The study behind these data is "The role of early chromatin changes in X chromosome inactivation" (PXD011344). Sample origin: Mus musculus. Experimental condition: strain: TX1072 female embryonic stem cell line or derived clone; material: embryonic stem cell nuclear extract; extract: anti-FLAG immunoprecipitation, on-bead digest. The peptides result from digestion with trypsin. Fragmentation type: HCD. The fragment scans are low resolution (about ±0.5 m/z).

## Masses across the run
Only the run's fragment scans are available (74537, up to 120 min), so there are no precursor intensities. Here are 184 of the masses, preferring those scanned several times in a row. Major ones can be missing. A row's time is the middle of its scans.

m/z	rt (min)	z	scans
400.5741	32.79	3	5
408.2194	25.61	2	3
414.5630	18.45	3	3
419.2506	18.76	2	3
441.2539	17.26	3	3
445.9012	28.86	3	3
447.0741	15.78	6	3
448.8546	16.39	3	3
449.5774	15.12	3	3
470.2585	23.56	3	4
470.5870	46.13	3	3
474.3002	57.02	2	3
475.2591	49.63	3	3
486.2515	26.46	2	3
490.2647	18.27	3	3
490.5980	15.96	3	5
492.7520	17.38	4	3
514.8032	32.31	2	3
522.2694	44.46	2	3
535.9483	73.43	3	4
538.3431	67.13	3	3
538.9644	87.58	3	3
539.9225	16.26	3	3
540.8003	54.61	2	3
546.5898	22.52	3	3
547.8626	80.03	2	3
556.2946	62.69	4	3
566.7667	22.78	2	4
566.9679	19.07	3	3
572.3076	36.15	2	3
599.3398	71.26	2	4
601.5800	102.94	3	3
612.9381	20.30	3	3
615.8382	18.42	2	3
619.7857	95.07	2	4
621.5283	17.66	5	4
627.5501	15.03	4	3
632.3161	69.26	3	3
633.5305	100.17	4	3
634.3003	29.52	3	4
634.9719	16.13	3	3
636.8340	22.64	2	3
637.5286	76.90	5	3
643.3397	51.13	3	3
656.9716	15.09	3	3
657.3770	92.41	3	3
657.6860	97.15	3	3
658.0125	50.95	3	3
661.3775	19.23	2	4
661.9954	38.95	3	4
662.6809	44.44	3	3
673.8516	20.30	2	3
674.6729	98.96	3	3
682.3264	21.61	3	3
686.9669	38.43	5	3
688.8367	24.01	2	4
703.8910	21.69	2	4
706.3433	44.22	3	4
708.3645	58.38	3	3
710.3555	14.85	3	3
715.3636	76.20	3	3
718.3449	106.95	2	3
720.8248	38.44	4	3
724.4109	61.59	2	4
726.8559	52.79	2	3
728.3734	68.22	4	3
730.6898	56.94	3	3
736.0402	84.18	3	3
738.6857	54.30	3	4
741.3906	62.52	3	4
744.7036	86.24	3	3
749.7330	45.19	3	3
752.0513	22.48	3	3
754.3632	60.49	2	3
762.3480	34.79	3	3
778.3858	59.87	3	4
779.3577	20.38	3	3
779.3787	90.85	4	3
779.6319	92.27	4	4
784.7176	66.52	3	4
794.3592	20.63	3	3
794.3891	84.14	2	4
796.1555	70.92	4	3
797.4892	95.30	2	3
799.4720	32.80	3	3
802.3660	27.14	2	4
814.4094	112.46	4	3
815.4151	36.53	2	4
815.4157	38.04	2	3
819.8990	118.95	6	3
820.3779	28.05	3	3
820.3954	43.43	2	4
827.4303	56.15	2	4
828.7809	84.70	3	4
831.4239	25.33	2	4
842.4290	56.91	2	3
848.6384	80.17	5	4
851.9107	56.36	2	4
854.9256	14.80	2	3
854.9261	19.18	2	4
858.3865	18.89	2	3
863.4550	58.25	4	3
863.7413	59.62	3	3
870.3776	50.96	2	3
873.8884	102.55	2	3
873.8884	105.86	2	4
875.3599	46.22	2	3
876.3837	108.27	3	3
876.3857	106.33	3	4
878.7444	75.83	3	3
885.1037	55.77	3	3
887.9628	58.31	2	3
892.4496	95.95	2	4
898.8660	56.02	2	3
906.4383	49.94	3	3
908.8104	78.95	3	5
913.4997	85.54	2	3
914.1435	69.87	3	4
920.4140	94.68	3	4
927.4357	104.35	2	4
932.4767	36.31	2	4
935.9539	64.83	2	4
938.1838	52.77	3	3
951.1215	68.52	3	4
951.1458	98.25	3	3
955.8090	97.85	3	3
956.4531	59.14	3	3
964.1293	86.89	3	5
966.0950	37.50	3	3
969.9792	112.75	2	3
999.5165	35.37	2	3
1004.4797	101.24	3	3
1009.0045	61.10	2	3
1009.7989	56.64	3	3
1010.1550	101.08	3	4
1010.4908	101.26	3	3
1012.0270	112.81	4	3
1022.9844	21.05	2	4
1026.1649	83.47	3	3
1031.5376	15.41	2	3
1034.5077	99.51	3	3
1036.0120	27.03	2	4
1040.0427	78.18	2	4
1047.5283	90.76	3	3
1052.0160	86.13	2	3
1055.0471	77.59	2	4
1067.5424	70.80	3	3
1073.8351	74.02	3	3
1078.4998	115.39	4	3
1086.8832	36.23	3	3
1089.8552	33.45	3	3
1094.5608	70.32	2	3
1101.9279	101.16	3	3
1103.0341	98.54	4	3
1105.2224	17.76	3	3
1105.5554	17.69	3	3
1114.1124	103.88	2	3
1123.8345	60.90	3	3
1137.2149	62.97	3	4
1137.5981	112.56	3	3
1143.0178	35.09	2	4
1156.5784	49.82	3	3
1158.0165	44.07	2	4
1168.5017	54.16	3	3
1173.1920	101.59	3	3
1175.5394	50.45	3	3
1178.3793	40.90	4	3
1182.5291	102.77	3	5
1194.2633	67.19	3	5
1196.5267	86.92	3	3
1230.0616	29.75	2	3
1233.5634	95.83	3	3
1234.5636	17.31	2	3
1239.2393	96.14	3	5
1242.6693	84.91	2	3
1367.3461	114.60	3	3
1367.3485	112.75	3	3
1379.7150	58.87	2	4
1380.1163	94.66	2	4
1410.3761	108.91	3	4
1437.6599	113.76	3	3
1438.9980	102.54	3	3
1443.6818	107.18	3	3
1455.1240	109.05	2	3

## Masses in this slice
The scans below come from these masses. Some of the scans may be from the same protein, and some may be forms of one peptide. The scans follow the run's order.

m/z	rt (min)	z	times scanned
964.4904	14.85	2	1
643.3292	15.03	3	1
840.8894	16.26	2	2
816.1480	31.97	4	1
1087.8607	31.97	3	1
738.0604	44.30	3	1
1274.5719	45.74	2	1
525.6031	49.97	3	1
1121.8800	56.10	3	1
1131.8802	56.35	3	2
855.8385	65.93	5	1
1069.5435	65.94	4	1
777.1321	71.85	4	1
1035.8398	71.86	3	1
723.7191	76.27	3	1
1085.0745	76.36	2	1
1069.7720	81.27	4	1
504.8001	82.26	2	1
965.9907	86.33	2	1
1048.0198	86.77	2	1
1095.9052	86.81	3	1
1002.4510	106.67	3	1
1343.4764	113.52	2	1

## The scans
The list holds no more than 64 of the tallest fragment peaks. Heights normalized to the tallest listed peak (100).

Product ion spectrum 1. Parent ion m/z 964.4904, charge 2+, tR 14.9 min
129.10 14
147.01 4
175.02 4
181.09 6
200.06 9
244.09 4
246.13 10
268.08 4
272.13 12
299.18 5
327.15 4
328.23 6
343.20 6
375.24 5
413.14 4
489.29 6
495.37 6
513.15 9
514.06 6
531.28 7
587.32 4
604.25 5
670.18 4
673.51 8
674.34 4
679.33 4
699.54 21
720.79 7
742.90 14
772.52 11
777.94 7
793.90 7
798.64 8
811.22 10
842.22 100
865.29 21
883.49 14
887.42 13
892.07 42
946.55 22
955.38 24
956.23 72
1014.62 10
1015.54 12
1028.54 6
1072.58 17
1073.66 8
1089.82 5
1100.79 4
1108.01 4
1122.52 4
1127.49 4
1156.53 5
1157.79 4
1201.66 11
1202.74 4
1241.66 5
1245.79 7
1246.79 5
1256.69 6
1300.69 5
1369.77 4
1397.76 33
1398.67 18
Annotated peaks:
175.02,y1 +R
272.13,y2 +P
587.32,y5 +TTL
772.52,y7 +GQ
887.42,y8 +D
1015.54,y9 +K
1072.58,y10 +G
1201.66,y11 +E
1300.69,y12 +V
1397.76,y13 +P
699.54,y13^2+
742.90,y14^2+ +S
842.22,y16^2+ +PT
246.13,b3 +SGT
343.20,b4 +P
531.28,b6 +TS
1156.53,b12
883.49,y17-18^2+
513.15,b6-18
955.38,precursor-18^2+
1073.66,y10 isotope
1202.74,y11 isotope
1398.67,y13 isotope
Assignment: SGTPTSPVEGKDGQTTLPR
ID confidence: confident, 99%

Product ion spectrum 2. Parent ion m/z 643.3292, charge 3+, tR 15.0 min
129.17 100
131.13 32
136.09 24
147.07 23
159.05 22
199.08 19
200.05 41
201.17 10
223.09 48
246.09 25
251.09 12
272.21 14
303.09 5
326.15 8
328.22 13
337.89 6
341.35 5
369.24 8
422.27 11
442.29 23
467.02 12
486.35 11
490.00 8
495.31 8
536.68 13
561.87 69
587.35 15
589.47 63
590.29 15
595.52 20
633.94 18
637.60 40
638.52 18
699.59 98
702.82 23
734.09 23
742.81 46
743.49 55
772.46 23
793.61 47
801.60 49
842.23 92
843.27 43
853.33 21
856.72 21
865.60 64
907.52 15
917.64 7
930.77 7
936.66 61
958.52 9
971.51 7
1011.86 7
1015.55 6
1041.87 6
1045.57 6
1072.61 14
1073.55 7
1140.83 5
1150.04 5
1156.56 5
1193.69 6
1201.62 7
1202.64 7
The same neutral mass as scan 1, in a different charge state and at about the same time. Shared peaks include scan 1's y5, y7, y9, y10, y11, y13^2+, y14^2+ and y16^2+.
Annotated peaks:
272.21,y2 +PR
486.35,y4 +TL
587.35,y5 +T
772.46,y7 +GQ
1015.55,y9 +KD
1072.61,y10 +G
536.68,y10^2+
1201.62,y11 +E
699.59,y13^2+ +PV
467.02,y13^3+
742.81,y14^2+ +S
793.61,y15^2+ +T
842.23,y16^2+ +P
561.87,y16^3+
595.52,y17^3+ +T
246.09,b3 +SGT
1156.56,b12
734.09,y14-18^2+
637.60,precursor-18^3+
1073.55,y10 isotope
1202.64,y11 isotope
Assignment: SGTPTSPVEGKDGQTTLPR
ID confidence: confident, 99%

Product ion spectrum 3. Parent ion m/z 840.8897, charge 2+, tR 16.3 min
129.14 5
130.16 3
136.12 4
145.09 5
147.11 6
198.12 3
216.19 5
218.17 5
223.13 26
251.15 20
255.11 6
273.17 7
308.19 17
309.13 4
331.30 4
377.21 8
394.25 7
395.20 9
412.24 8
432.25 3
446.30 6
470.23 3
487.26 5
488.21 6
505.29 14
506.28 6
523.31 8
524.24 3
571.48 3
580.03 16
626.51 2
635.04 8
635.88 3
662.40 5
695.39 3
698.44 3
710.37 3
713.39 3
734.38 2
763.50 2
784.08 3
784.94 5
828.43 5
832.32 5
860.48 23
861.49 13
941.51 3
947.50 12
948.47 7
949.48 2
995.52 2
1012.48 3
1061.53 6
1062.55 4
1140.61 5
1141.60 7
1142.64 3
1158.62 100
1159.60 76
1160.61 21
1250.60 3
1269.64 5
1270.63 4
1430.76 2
Annotated peaks:
147.11,y1 +K
218.17,y2 +A
331.30,y3 +L
446.30,y4 +D
662.40,y6 +SE
763.50,y7 +T
860.48,y8 +P
947.50,y9 +S
1061.53,y10 +N
1158.62,y11 +P
580.03,y11^2+
1430.76,y14 +GSQ
251.15,b2 +SY
308.19,b3 +G
395.20,b4 +S
523.31,b5 +Q
734.38,b7 +PN
129.14,y1-18
1140.61,y11-18
1141.60,y11-17
1269.64,y12-17
377.21,b4-18
505.29,b5-18
223.13,a2
136.12,imm. Y
524.24,b5 isotope
861.49,y8 isotope
948.47,y9 isotope
1062.55,y10 isotope
1142.64,y11-17 isotope
1159.60,y11 isotope
1270.63,y12-17 isotope
Assignment: SYGSQPNSPTSEDLAK
ID confidence: confident, 99%

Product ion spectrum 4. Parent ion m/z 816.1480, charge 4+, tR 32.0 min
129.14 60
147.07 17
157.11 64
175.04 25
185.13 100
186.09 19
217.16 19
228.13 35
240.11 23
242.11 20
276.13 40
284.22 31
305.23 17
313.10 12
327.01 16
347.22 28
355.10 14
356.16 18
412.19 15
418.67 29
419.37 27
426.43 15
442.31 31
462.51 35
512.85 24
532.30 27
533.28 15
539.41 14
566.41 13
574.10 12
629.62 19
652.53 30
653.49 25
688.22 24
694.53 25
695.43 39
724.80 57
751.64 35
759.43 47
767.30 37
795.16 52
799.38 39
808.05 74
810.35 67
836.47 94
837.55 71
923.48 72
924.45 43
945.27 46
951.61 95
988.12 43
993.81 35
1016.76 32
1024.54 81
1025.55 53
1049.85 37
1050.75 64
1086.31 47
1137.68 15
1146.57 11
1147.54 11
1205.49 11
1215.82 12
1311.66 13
Annotated peaks:
147.07,y1 +K
305.23,y3 +SA
442.31,y4 +H
652.53,y6 +PI
327.01,y6^2+
836.47,y8 +PS
418.67,y8^2+
923.48,y9 +S
462.51,y9^2+
1024.54,y10 +T
512.85,y10^2+
1137.68,y11 +L
1311.66,y13 +SS
751.64,y15^2+ +SC
795.16,y16^2+ +S
951.61,y19^2+ +PSE
1215.82,y24^2+
993.81,y28^3+
185.13,b2 +AL
284.22,b3 +V
412.19,b4 +Q
129.14,y1-18
157.11,a2
1025.55,y10 isotope
Assignment: ALVQQYEGQQKSPSESSCSSLTSPSPIHSAK
ID confidence: confident, 99%

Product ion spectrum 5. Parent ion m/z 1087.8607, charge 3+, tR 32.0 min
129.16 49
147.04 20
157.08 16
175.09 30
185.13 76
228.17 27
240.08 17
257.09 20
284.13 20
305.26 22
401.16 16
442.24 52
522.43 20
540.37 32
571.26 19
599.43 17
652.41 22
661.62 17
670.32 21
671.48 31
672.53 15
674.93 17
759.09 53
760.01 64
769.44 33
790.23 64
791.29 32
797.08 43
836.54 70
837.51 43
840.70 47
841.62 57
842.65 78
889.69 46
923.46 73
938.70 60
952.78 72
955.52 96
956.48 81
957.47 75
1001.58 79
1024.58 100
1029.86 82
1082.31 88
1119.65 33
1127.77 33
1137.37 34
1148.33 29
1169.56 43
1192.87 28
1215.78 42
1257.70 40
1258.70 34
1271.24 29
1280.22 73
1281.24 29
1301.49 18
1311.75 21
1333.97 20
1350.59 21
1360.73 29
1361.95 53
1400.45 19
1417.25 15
Same neutral mass as scan 4, in a different charge state and at about the same time. The peaks in common include that scan's y3, y4, y6, y8, y9, y10, y13 and y24^2+.
Annotated peaks:
147.04,y1 +K
305.26,y3 +SA
442.24,y4 +H
652.41,y6 +PI
836.54,y8 +PS
923.46,y9 +S
1024.58,y10 +T
1311.75,y13 +SSL
1215.78,y24^2+
1280.22,y25^2+ +E
1361.95,y26^2+ +Y
185.13,b2 +AL
284.13,b3 +V
540.37,b5 +QQ
1360.73,b12
1119.65,b21^2+
129.16,y1-18
1271.24,y25-18^2+
157.08,a2
Assignment: ALVQQYEGQQKSPSESSCSSLTSPSPIHSAK
ID confidence: confident, 99%

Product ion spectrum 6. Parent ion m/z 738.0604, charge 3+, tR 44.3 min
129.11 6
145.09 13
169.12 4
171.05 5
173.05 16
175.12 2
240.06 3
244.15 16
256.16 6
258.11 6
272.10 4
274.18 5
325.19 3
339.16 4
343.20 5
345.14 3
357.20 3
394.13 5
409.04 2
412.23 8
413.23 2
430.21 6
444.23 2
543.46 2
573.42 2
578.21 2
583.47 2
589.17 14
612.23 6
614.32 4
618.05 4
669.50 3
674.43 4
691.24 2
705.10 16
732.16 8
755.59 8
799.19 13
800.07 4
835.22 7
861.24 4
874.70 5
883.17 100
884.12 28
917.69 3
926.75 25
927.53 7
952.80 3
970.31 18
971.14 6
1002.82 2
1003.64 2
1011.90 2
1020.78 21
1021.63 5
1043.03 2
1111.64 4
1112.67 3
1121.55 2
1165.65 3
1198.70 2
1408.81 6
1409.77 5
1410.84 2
Annotated peaks:
244.15,y2 +PK
345.14,y3 +T
614.32,y6 +PAT
1111.64,y10
1408.81,y13 +PLS
705.10,y13^2+
755.59,y14^2+ +T
799.19,y15^2+ +S
883.17,y17^2+ +PA
589.17,y17^3+
926.75,y18^2+ +S
970.31,y19^2+ +S
1020.78,y20^2+ +T
173.05,b2 +TA
274.18,b3 +T
129.11,y1-18
256.16,b3-18
343.20,b4-18
430.21,b5-18
145.09,a2
1112.67,y10 isotope
1409.77,y13 isotope
Assignment: TATSSPASTPLSPMRLPATTPK
ID confidence: confident, 99%

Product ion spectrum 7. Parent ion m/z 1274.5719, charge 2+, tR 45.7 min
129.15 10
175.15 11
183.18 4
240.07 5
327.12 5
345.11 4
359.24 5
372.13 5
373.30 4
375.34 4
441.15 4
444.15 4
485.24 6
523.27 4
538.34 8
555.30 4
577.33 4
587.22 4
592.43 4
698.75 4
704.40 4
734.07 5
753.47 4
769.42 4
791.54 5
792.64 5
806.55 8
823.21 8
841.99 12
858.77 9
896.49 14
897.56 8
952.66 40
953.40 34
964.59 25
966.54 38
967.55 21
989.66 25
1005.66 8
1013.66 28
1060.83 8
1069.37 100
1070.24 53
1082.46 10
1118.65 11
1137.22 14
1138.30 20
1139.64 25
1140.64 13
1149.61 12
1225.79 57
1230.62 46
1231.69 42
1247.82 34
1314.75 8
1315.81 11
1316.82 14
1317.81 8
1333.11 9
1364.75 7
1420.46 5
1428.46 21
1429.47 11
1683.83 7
Annotated peaks:
175.15,y1 +R
359.24,y3 +AI
806.55,y7
1005.66,y9 +AK
1118.65,y10 +L
1013.66,y18^2+
1149.61,y21^2+ +GSQ
523.27,b5
734.07,b7 +PN
964.59,y18-98^2+
823.21,b16-98^2+
1082.46,b21-98^2+
592.43,a6
1225.79,precursor-98^2+
Assignment: SYGSQPNSPTS[Phospho]EDLAKTNMTAIR
ID confidence: doubtful, 35%
Not ruled out: SYGSQPNS[Phospho]PTSEDLAKTNMTAIR, doubtful, 20%; SYGSQPNSPT[Phospho]SEDLAKTNMTAIR, doubtful, 15%; other, doubtful, 30%
The site of the modification is ambiguous.

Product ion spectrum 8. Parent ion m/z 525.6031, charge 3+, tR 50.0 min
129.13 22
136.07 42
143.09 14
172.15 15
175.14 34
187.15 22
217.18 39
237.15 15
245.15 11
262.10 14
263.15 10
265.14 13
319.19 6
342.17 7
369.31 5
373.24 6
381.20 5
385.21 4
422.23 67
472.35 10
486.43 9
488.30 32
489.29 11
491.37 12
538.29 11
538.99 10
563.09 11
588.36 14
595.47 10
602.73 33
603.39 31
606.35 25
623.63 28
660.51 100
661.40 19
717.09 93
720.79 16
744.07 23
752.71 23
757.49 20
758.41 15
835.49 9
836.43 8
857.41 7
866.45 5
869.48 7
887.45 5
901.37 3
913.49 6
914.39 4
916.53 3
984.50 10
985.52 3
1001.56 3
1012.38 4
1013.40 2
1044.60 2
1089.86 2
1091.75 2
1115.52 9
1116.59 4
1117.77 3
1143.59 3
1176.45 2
Annotated peaks:
175.14,y1 +R
262.10,y2 +S
319.19,y3 +G
588.36,y6 +GVI
538.29,y10^2+
602.73,y11^2+ +E
660.51,y12^2+ +D
717.09,y13^2+ +L
752.71,y14^2+ +A
143.09,b2 +AA
1044.60,b10
1143.59,b11 +V
245.15,y2-17
472.35,a5 or y13-18^3+
Assignment: AALDECLRDGVIGSR
ID confidence: confident, 99%

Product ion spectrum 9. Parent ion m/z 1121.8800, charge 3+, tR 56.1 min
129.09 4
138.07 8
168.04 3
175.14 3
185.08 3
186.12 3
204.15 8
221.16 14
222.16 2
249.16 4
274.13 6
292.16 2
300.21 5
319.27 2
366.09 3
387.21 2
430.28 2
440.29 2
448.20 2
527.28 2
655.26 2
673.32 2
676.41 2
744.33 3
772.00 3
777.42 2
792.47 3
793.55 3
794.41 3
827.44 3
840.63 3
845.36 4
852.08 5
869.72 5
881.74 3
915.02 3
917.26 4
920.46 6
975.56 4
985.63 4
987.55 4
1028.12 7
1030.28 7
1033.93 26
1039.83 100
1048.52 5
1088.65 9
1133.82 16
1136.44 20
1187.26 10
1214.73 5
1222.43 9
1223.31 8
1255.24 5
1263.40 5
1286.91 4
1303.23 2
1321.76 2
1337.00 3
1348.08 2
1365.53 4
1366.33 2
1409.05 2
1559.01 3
Annotated peaks:
319.27,y3 +TAK
448.20,y4 +E
792.47,y7 +TNE
920.46,y8 +Q
1048.52,y9 +Q
917.26,y16^2+
1136.44,y20^2+
1365.53,y25^2+
1409.05,y26^2+ +S
1088.65,y30^3+
249.16,b2 +TF
129.09,y1-18
430.28,y4-18
673.32,y6-18
221.16,a2
1222.43,y22^2+ or b23^2+
Assignment: TFPSDSGTQATPDLLKGQQELTQQTNEETAK
ID confidence: fairly confident, 90%

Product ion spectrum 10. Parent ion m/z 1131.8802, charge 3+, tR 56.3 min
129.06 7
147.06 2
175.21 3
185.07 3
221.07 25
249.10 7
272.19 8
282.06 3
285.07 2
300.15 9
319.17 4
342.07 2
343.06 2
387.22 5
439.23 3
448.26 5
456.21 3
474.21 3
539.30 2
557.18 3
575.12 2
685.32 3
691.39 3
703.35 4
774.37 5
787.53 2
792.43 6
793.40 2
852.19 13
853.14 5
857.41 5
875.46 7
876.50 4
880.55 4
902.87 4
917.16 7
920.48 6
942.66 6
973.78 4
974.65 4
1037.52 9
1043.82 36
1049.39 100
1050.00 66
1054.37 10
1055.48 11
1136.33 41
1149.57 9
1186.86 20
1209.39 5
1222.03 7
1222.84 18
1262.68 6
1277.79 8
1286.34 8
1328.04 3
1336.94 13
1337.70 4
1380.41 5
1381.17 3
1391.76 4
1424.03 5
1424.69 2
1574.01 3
Annotated peaks:
147.06,y1 +K
319.17,y3 +TA
448.26,y4 +E
691.39,y6 +NE
792.43,y7 +T
920.48,y8 +Q
1149.57,y10 +TQ
1262.68,y11 +L
1391.76,y12 +E
917.16,y16^2+
973.78,y17^2+ +L
1136.33,y20^2+ +PDL
1186.86,y21^2+ +T
1286.34,y23^2+ +QA
1336.94,y24^2+ +T
1380.41,y25^2+ +S
1424.03,y26^2+ +S
1049.39,y29^3+ +PSD
249.10,b2 +TF
129.06,y1-18
774.37,y7-18
221.07,a2
793.40,y7 isotope
Assignment: TFPSDSSTQATPDLLKGQQELTQQTNEETAK
ID confidence: confident, 99%

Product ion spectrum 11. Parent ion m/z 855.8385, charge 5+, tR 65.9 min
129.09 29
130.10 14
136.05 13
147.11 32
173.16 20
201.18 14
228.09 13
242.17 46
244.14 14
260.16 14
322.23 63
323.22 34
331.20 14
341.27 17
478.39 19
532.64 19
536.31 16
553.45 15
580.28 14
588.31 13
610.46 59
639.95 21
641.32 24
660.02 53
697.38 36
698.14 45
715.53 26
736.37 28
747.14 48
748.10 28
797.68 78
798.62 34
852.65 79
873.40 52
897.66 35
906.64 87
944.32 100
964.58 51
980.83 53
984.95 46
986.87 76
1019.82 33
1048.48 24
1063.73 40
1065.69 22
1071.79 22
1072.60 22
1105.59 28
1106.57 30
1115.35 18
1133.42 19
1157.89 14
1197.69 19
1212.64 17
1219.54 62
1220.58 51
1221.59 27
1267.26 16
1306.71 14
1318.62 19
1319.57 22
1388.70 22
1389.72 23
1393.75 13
Annotated peaks:
147.11,y1 +K
260.16,y2 +I
536.31,y4 +EF
964.58,y8
1306.71,y11 +NEV
1393.75,y12 +S
697.38,y12^2+
797.68,y14^2+ +TV
897.66,y16^2+ +SL
1133.42,y20^2+
986.87,y26^3+
1019.82,y27^3+ +V
1212.64,y32^3+
242.17,b2 +IQ
341.27,b3 +V
478.39,b4 +H
641.32,b5 +Y
1048.48,b8 +YED
1105.59,b9 +G
553.45,b9^2+
1219.54,b10 +N
610.46,b10^2+
1318.62,b11 +V
660.02,b11^2+
1071.79,b28^3+
129.09,y1-18
747.14,y13^2+ or b19^3+
873.40,b15^2+ or y23^3+
1063.73,y9 or b18^2+
852.65,precursor-18^5+
136.05,imm. Y
1220.58,b10 isotope
Assignment: IQVHYYEDGNVQLVSHKDIQDSLTVSNEVQTAKEFIK
ID confidence: confident, 99%

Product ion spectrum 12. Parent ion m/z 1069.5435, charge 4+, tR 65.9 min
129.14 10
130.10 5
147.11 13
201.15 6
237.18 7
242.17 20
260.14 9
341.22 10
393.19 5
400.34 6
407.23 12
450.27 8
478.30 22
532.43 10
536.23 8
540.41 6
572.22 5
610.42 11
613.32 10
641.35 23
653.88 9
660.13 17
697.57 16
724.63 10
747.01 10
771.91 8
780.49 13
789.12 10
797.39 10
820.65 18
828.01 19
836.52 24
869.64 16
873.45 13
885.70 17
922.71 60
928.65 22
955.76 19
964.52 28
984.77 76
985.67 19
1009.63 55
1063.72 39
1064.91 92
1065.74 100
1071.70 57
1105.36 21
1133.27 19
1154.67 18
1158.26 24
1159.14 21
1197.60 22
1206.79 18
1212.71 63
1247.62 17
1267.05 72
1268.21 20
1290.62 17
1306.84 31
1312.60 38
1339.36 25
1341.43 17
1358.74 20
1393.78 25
Same neutral mass as scan 11, in a different charge state and at about the same time. The peaks in common include that scan's y4, y8, y11, y12, y12^2+, y14^2+, y20^2+ and y32^3+.
Annotated peaks:
147.11,y1 +K
260.14,y2 +I
407.23,y3 +F
536.23,y4 +E
836.52,y7 +TAK
964.52,y8 +Q
532.43,y9^2+ +V
1306.84,y11 +NE
653.88,y11^2+
1393.78,y12 +S
697.57,y12^2+
797.39,y14^2+ +TV
1133.27,y20^2+
1197.60,y21^2+ +K
1358.74,y24^2+ +VSH
1158.26,y31^3+
1212.71,y32^3+ +Y
1267.05,y33^3+ +Y
1312.60,y34^3+ +H
242.17,b2 +IQ
341.22,b3 +V
478.30,b4 +H
641.35,b5 +Y
610.42,b10^2+
660.13,b11^2+ +V
780.49,b13^2+ +QL
928.65,b24^3+
1071.70,b28^3+
1247.62,b33^3+
129.14,y1-18
450.27,a4
613.32,a5
873.45,b15^2+ or y23^3+
1063.72,y9 or b18^2+
1290.62,a11 or b34^3+
Assignment: IQVHYYEDGNVQLVSHKDIQDSLTVSNEVQTAKEFIK
ID confidence: confident, 99%

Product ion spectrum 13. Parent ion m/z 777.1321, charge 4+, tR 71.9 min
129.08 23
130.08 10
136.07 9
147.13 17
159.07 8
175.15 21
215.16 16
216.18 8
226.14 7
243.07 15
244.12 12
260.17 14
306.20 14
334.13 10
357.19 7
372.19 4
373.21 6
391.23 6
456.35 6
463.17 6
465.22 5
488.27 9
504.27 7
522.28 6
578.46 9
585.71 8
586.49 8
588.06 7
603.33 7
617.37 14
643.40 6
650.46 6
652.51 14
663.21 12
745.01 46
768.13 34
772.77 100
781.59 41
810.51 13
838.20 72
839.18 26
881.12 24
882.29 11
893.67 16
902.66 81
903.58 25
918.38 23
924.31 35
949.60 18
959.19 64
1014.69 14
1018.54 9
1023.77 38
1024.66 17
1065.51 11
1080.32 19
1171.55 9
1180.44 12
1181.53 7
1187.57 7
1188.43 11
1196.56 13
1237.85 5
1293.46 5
Annotated peaks:
175.15,y1 +R
391.23,y3 +SE
617.37,y5 +LL
1018.54,y9
588.06,y10^2+ +R
652.51,y11^2+ +E
781.59,y13^2+ +EE
838.20,y14^2+ +L
902.66,y15^2+ +E
959.19,y16^2+ +I
1023.77,y17^2+ +E
1080.32,y18^2+ +L
260.17,b2 +QM
1188.43,b10
768.13,b19^3+
373.21,y3-18
893.67,y15-18^2+
1014.69,y17-18^2+
243.07,b2-17
372.19,b3-17
1171.55,b10-17
918.38,a8
Assignment: QMEDKVSQLEIELEEERTNADLLSER isolated at M+1
ID confidence: fairly confident, 95%

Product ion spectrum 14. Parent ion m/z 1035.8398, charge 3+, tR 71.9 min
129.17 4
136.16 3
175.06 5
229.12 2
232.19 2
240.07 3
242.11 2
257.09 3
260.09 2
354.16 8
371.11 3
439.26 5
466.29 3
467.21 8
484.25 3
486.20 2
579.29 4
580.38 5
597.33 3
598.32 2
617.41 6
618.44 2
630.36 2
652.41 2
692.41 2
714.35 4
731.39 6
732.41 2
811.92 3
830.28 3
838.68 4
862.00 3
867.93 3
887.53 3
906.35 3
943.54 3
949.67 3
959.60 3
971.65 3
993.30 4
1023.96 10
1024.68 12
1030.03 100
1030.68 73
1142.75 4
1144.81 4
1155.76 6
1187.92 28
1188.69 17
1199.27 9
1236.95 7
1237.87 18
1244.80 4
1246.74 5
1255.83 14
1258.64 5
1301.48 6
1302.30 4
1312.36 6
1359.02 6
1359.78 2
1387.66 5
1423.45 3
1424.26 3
Annotated peaks:
175.06,y1 +R
617.41,y5
838.68,y14^2+
959.60,y16^2+ +IE
1023.96,y17^2+ +E
1144.81,y19^2+ +QL
1237.87,y21^2+ +VS
260.09,b2 +QM
731.39,b6
242.11,b2-18
371.11,b3-18
232.19,a2
1187.92,b20^2+ or y20^2+
1030.03,precursor-18^3+
618.44,y5 isotope
Assignment: QMEDKVSQLEIELEEERTN[Deamidated]ADLLSER
ID confidence: tentative, 45%
Not ruled out: QMEDKVSQLEIELEEERTNADLLSER isolated at M+1, doubtful, 15%; other, tentative, 40%
A deamidated peptide is hard to tell from a heavier isotope of the unmodified one.

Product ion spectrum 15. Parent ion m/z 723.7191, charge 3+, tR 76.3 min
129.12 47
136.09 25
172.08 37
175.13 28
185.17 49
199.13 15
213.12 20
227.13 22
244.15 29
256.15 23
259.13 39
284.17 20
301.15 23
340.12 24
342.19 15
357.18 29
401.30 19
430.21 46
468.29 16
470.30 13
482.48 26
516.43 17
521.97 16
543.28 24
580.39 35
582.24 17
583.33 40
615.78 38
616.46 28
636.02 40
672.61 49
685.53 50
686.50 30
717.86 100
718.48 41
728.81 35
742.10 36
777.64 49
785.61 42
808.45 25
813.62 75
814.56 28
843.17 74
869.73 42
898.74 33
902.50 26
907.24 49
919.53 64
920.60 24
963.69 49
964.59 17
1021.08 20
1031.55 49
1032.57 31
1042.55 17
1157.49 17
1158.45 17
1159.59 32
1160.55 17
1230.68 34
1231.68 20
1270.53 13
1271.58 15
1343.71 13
Annotated peaks:
175.13,y1 +R
401.30,y3 +LL
902.50,y7
1031.55,y8 +E
1159.59,y9 +K
580.39,y9^2+
1230.68,y10 +A
615.78,y10^2+
1343.71,y11 +I
672.61,y11^2+
728.81,y12^2+ +L
785.61,y13^2+ +L
843.17,y14^2+ +D
907.24,y15^2+ +Q
963.69,y16^2+ +L
1021.08,y17^2+ +D
244.15,b2 +QD
357.18,b3 +L
470.30,b8^2+
227.13,b2-17
340.12,b3-17
468.29,b4-17
582.24,b5-18
808.45,b7-18
516.43,y4 or y8^2+
717.86,precursor-18^3+
1032.57,y8 isotope
1160.55,y9 isotope
1231.68,y10 isotope
Assignment: QDLQDLLIAKEEQEDLLR
ID confidence: confident, 99%

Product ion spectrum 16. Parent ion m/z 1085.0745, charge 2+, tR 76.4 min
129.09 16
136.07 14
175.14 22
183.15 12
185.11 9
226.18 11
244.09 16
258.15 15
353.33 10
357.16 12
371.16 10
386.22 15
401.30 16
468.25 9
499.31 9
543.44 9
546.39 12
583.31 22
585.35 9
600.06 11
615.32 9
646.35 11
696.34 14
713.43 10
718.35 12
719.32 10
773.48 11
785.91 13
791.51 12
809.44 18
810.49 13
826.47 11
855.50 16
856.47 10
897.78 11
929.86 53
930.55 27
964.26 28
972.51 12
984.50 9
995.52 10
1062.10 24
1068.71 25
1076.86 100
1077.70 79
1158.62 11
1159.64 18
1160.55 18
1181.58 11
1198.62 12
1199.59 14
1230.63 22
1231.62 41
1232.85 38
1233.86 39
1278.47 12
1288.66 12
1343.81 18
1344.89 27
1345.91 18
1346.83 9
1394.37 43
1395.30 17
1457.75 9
The same neutral mass as scan 15, at another charge and at about the same time. Shared peaks include scan 15's b2, b3, y1, y3, y9, y10 and y11.
Annotated peaks:
175.14,y1 +R
401.30,y3 +LL
773.48,y6 +QED
1159.64,y9 +KEE
1230.63,y10 +A
1343.81,y11 +I
244.09,b2 +QD
357.16,b3 +L
713.43,b6 +QDL
826.47,b7 +L
499.31,y4-17
226.18,b2-18
468.25,b4-17
583.31,b5-17
696.34,b6-17
809.44,b7-17
Assignment: QDLQDLLIAKEEQEDLLR
ID confidence: confident, 99%

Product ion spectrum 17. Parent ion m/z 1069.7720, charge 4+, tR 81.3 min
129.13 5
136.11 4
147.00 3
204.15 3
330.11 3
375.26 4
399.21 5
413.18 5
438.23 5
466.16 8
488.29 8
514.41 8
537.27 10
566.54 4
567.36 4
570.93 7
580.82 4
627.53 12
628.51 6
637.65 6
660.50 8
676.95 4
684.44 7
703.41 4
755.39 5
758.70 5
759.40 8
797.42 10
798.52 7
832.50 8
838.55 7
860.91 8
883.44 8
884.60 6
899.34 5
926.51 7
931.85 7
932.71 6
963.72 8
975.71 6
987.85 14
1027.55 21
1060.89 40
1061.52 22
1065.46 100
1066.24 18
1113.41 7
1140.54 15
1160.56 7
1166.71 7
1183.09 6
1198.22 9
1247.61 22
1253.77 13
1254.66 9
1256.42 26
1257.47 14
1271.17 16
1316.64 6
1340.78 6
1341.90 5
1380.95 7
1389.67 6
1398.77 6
Annotated peaks:
147.00,y1 +K
204.15,y2 +G
375.26,y4 +GN
488.29,y5 +L
660.50,y7 +GD
797.42,y8 +H
399.21,y8^2+
926.51,y9 +E
1027.55,y10 +T
514.41,y10^2+
1140.54,y11 +I
570.93,y11^2+
1253.77,y12 +L
627.53,y12^2+
676.95,y13^2+ +V
1256.42,y23^2+
1198.22,y32^3+
466.16,b5
537.27,b6 +A
684.44,b7 +F
755.39,b8 +A
883.44,b9 +Q
1160.56,b11 +YN
580.82,b11^2+
1340.78,b24^2+
129.13,y1-18
438.23,a5
1065.46,precursor-18^4+
136.11,imm. Y
884.60,b9 isotope
1254.66,y12 isotope
Assignment: EGAAHAFAQYNLDQFTPVKIEGYEDQVLITEHGDLGNGK isolated at M+1
ID confidence: fairly confident, 85%
Not ruled out: other, doubtful, 15%

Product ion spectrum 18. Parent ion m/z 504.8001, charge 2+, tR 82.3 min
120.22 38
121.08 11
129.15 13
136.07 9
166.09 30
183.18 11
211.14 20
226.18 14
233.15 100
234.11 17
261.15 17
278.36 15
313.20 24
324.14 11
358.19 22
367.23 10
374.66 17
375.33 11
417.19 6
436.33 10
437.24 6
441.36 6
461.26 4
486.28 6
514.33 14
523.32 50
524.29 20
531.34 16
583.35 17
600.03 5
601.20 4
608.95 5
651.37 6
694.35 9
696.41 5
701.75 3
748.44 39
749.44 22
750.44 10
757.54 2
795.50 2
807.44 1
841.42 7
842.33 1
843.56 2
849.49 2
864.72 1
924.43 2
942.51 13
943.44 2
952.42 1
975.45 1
Annotated peaks:
166.09,y1 +F
313.20,y2 +F
523.32,y4 +PL
651.37,y5 +K
748.44,y6 +P
374.66,y6^2+
261.15,b2 +FL
358.19,b3 +P
486.28,b4 +K
583.35,b5 +P
696.41,b6 +L
233.15,a2
524.29,y4 isotope
749.44,y6 isotope
Assignment: FLPKPLFF
ID confidence: confident, 99%

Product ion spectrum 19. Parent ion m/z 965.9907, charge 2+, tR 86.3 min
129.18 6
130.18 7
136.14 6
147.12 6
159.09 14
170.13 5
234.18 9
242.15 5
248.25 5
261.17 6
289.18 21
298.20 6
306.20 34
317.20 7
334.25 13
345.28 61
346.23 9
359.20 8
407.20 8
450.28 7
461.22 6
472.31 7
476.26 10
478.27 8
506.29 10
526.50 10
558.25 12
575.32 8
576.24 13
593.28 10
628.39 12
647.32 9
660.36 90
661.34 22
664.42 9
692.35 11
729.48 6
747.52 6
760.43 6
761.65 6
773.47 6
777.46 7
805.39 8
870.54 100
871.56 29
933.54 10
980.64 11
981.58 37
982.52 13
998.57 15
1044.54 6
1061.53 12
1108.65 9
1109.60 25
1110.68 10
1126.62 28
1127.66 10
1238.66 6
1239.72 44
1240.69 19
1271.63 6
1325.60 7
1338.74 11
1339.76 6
Annotated peaks:
147.12,y1 +K
248.25,y2 +T
345.28,y3 +P
476.26,y4 +M
660.36,y6 +PS
773.47,y7 +L
870.54,y8 +P
998.57,y9 +Q
1126.62,y10 +Q
1239.72,y11 +L
1338.74,y12 +V
334.25,b2 +WF
478.27,b4 +GS
593.28,b5 +D
692.35,b6 +V
805.39,b7 +L
933.54,b8 +Q
1061.53,b9 +Q
1271.63,b11 +PL
129.18,y1-18
130.18,y1-17
980.64,y9-18
981.58,y9-17
1108.65,y10-18
1109.60,y10-17
317.20,b2-17
461.22,b4-17
575.32,b5-18
576.24,b5-17
1044.54,b9-17
306.20,a2
450.28,a4
664.42,a6
777.46,a7
661.34,y6 isotope
871.56,y8 isotope
982.52,y9-17 isotope
1110.68,y10-17 isotope
1127.66,y10 isotope
1240.69,y11 isotope
1339.76,y12 isotope
Assignment: WFGSDVLQQPLPSMPTK
ID confidence: confident, 99%

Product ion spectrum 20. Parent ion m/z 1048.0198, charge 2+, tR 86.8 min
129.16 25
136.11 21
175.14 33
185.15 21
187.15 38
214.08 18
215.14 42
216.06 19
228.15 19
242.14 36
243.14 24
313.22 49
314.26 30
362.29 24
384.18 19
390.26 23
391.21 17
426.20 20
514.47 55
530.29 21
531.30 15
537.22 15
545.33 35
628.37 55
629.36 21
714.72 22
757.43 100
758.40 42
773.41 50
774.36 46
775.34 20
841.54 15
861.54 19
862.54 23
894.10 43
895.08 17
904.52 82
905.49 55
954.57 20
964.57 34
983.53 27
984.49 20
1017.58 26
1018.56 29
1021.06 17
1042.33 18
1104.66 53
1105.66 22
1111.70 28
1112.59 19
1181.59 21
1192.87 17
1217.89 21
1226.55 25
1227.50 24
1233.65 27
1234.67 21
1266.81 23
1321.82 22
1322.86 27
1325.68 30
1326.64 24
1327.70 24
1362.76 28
Annotated peaks:
175.14,y1 +R
545.33,y5
757.43,y7 +PD
904.52,y8 +F
1017.58,y9 +I
1104.66,y10 +S
1233.65,y11 +E
1362.76,y12 +E
215.14,b2 +TL
362.29,b3 +F
862.54,b8
530.29,b5-18
187.15,a2
758.40,y7 isotope
905.49,y8 isotope
1105.66,y10 isotope
1234.67,y11 isotope
Assignment: TLFADGQEESIFPDGTIVR
ID confidence: confident, 99%

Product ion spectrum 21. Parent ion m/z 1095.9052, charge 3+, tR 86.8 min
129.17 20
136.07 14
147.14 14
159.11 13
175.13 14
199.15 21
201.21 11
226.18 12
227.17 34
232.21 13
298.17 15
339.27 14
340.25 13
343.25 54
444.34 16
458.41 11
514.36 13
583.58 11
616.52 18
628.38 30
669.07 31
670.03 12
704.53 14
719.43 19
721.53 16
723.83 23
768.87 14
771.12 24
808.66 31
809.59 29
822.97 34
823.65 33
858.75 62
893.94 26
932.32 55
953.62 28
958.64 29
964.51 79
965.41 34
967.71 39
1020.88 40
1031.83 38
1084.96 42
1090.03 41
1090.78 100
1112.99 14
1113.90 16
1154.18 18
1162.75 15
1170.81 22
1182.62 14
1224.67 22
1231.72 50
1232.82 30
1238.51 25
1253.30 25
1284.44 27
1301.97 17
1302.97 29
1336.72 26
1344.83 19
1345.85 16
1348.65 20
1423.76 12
Annotated peaks:
147.14,y1 +K
343.25,y3 +PV
444.34,y4 +T
719.43,y6 +QF
1224.67,y10
1423.76,y12 +AQ
1301.97,y23^2+
1020.88,y27^3+
227.17,b2 +LL
822.97,b15^2+
858.75,b16^2+ +A
932.32,b17^2+ +F
967.71,b18^2+ +A
1031.83,b19^2+ +Q
1112.99,b20^2+ +Y
1284.44,b23^2+ +NLD
129.17,y1-18
1162.75,b10-17
958.64,b18-18^2+
199.15,a2
1348.65,b12-17 or b24^2+
1090.03,precursor-18^3+
136.07,imm. Y
Assignment: LLLNNDNLLREGAAHAFAQYNLDQFTPVK
ID confidence: confident, 99%

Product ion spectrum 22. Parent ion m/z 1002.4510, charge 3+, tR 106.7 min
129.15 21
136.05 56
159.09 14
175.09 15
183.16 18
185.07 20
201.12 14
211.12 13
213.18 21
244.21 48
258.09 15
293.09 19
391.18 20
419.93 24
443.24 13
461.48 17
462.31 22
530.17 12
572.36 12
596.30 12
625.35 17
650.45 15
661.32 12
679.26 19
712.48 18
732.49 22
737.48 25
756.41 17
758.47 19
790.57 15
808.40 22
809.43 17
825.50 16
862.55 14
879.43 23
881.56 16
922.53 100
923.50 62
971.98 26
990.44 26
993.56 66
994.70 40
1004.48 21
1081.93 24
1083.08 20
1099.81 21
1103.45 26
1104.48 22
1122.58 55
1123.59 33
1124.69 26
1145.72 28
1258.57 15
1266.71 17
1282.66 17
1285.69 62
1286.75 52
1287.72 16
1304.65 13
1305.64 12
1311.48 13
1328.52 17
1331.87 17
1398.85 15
Annotated peaks:
244.21,y2 +PK
391.18,y3 +F
462.31,y4 +A
625.35,y5 +Y
712.48,y6 +S
825.50,y7 +L
922.53,y8 +P
993.56,y9 +A
1122.58,y10 +E
1285.69,y11 +Y
1398.85,y12 +L
213.18,b2 +VL
443.24,b4 +DD
530.17,b5 +S
990.44,b9
1103.45,b10 +L
732.49,b14^2+
129.15,y1-18
1081.93,b21-18^2+
136.05,imm. Y
923.50,y8 isotope
994.70,y9 isotope
1104.48,b10 isotope
1286.75,y11 isotope
Assignment: VLDDSDDDDLSSDAGSLYEAPLSYAFPK
ID confidence: confident, 99%

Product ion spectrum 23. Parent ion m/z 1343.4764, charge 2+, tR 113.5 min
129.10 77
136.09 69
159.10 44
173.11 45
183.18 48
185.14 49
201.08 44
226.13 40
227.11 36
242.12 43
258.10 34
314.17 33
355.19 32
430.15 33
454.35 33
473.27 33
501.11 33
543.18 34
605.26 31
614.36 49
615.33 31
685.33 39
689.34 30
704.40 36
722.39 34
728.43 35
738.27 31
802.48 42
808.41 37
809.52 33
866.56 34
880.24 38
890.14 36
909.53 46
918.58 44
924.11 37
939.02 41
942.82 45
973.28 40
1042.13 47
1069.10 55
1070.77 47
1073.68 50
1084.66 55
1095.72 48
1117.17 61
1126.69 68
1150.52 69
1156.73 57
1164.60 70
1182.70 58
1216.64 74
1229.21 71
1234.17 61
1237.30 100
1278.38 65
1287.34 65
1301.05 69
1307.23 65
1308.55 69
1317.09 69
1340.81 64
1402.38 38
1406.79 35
Annotated peaks: no assignments
Assignment: no confident match

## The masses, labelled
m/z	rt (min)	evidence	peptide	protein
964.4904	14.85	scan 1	SGTPTSPVEGKDGQTTLPR	Rrp1b
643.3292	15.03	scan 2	SGTPTSPVEGKDGQTTLPR	Rrp1b
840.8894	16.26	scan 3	SYGSQPNSPTSEDLAK	Cgnl1
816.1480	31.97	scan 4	ALVQQYEGQQKSPSESSCSSLTSPSPIHSAK	Dixdc1
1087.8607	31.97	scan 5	ALVQQYEGQQKSPSESSCSSLTSPSPIHSAK	Dixdc1
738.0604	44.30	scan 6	TATSSPASTPLSPMRLPATTPK	Rrp1b
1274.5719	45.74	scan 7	SYGSQPNSPTS[Phospho]EDLAKTNMTAIR (only a guess)	Cgnl1, if the peptide is right
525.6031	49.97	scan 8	AALDECLRDGVIGSR	Rrp1b
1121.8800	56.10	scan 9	TFPSDSGTQATPDLLKGQQELTQQTNEETAK	a variant or close relative of Cgnl1
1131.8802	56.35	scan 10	TFPSDSSTQATPDLLKGQQELTQQTNEETAK	Cgnl1
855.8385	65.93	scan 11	IQVHYYEDGNVQLVSHKDIQDSLTVSNEVQTAKEFIK	Capza2
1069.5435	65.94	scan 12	IQVHYYEDGNVQLVSHKDIQDSLTVSNEVQTAKEFIK	Capza2
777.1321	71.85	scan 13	QMEDKVSQLEIELEEERTNADLLSER isolated at M+1	Cgnl1
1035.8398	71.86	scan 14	QMEDKVSQLEIELEEERTN[Deamidated]ADLLSER (only a guess)	Cgnl1, if the peptide is right
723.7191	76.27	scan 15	QDLQDLLIAKEEQEDLLR	Cgnl1
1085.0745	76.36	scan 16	QDLQDLLIAKEEQEDLLR	Cgnl1
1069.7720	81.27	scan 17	EGAAHAFAQYNLDQFTPVKIEGYEDQVLITEHGDLGNGK isolated at M+1	Capza2
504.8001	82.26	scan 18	FLPKPLFF	Rrp1b
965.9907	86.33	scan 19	WFGSDVLQQPLPSMPTK	Eif4enif1
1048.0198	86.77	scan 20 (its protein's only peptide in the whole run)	TLFADGQEESIFPDGTIVR	Cpap (rests on one peptide)
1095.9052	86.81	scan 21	LLLNNDNLLREGAAHAFAQYNLDQFTPVK	Capza2
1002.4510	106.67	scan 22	VLDDSDDDDLSSDAGSLYEAPLSYAFPK	Cgnl1
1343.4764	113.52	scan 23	unknown	-

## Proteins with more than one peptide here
- Scans 1, 2, 6, 8 and 18: 4 peptides of Ribosomal RNA processing protein 1 homolog B (Rrp1b, Q91YK2). These scans cover residues 260-274, 523-541, 615-622 and 694-715 of its 724 residues.
- Scans 3, 9, 10, 13, 15, 16 and 22: 6 peptides of Cingulin-like protein 1 (Cgnl1, Q6AW69) or of its close relatives. Scans 7 and 14 may belong here too.
- Scans 11, 12, 17 and 21: 3 peptides of F-actin-capping protein subunit alpha-2 (Capza2, P47754). These scans cover residues 38-86 and 194-230 of its 286 residues.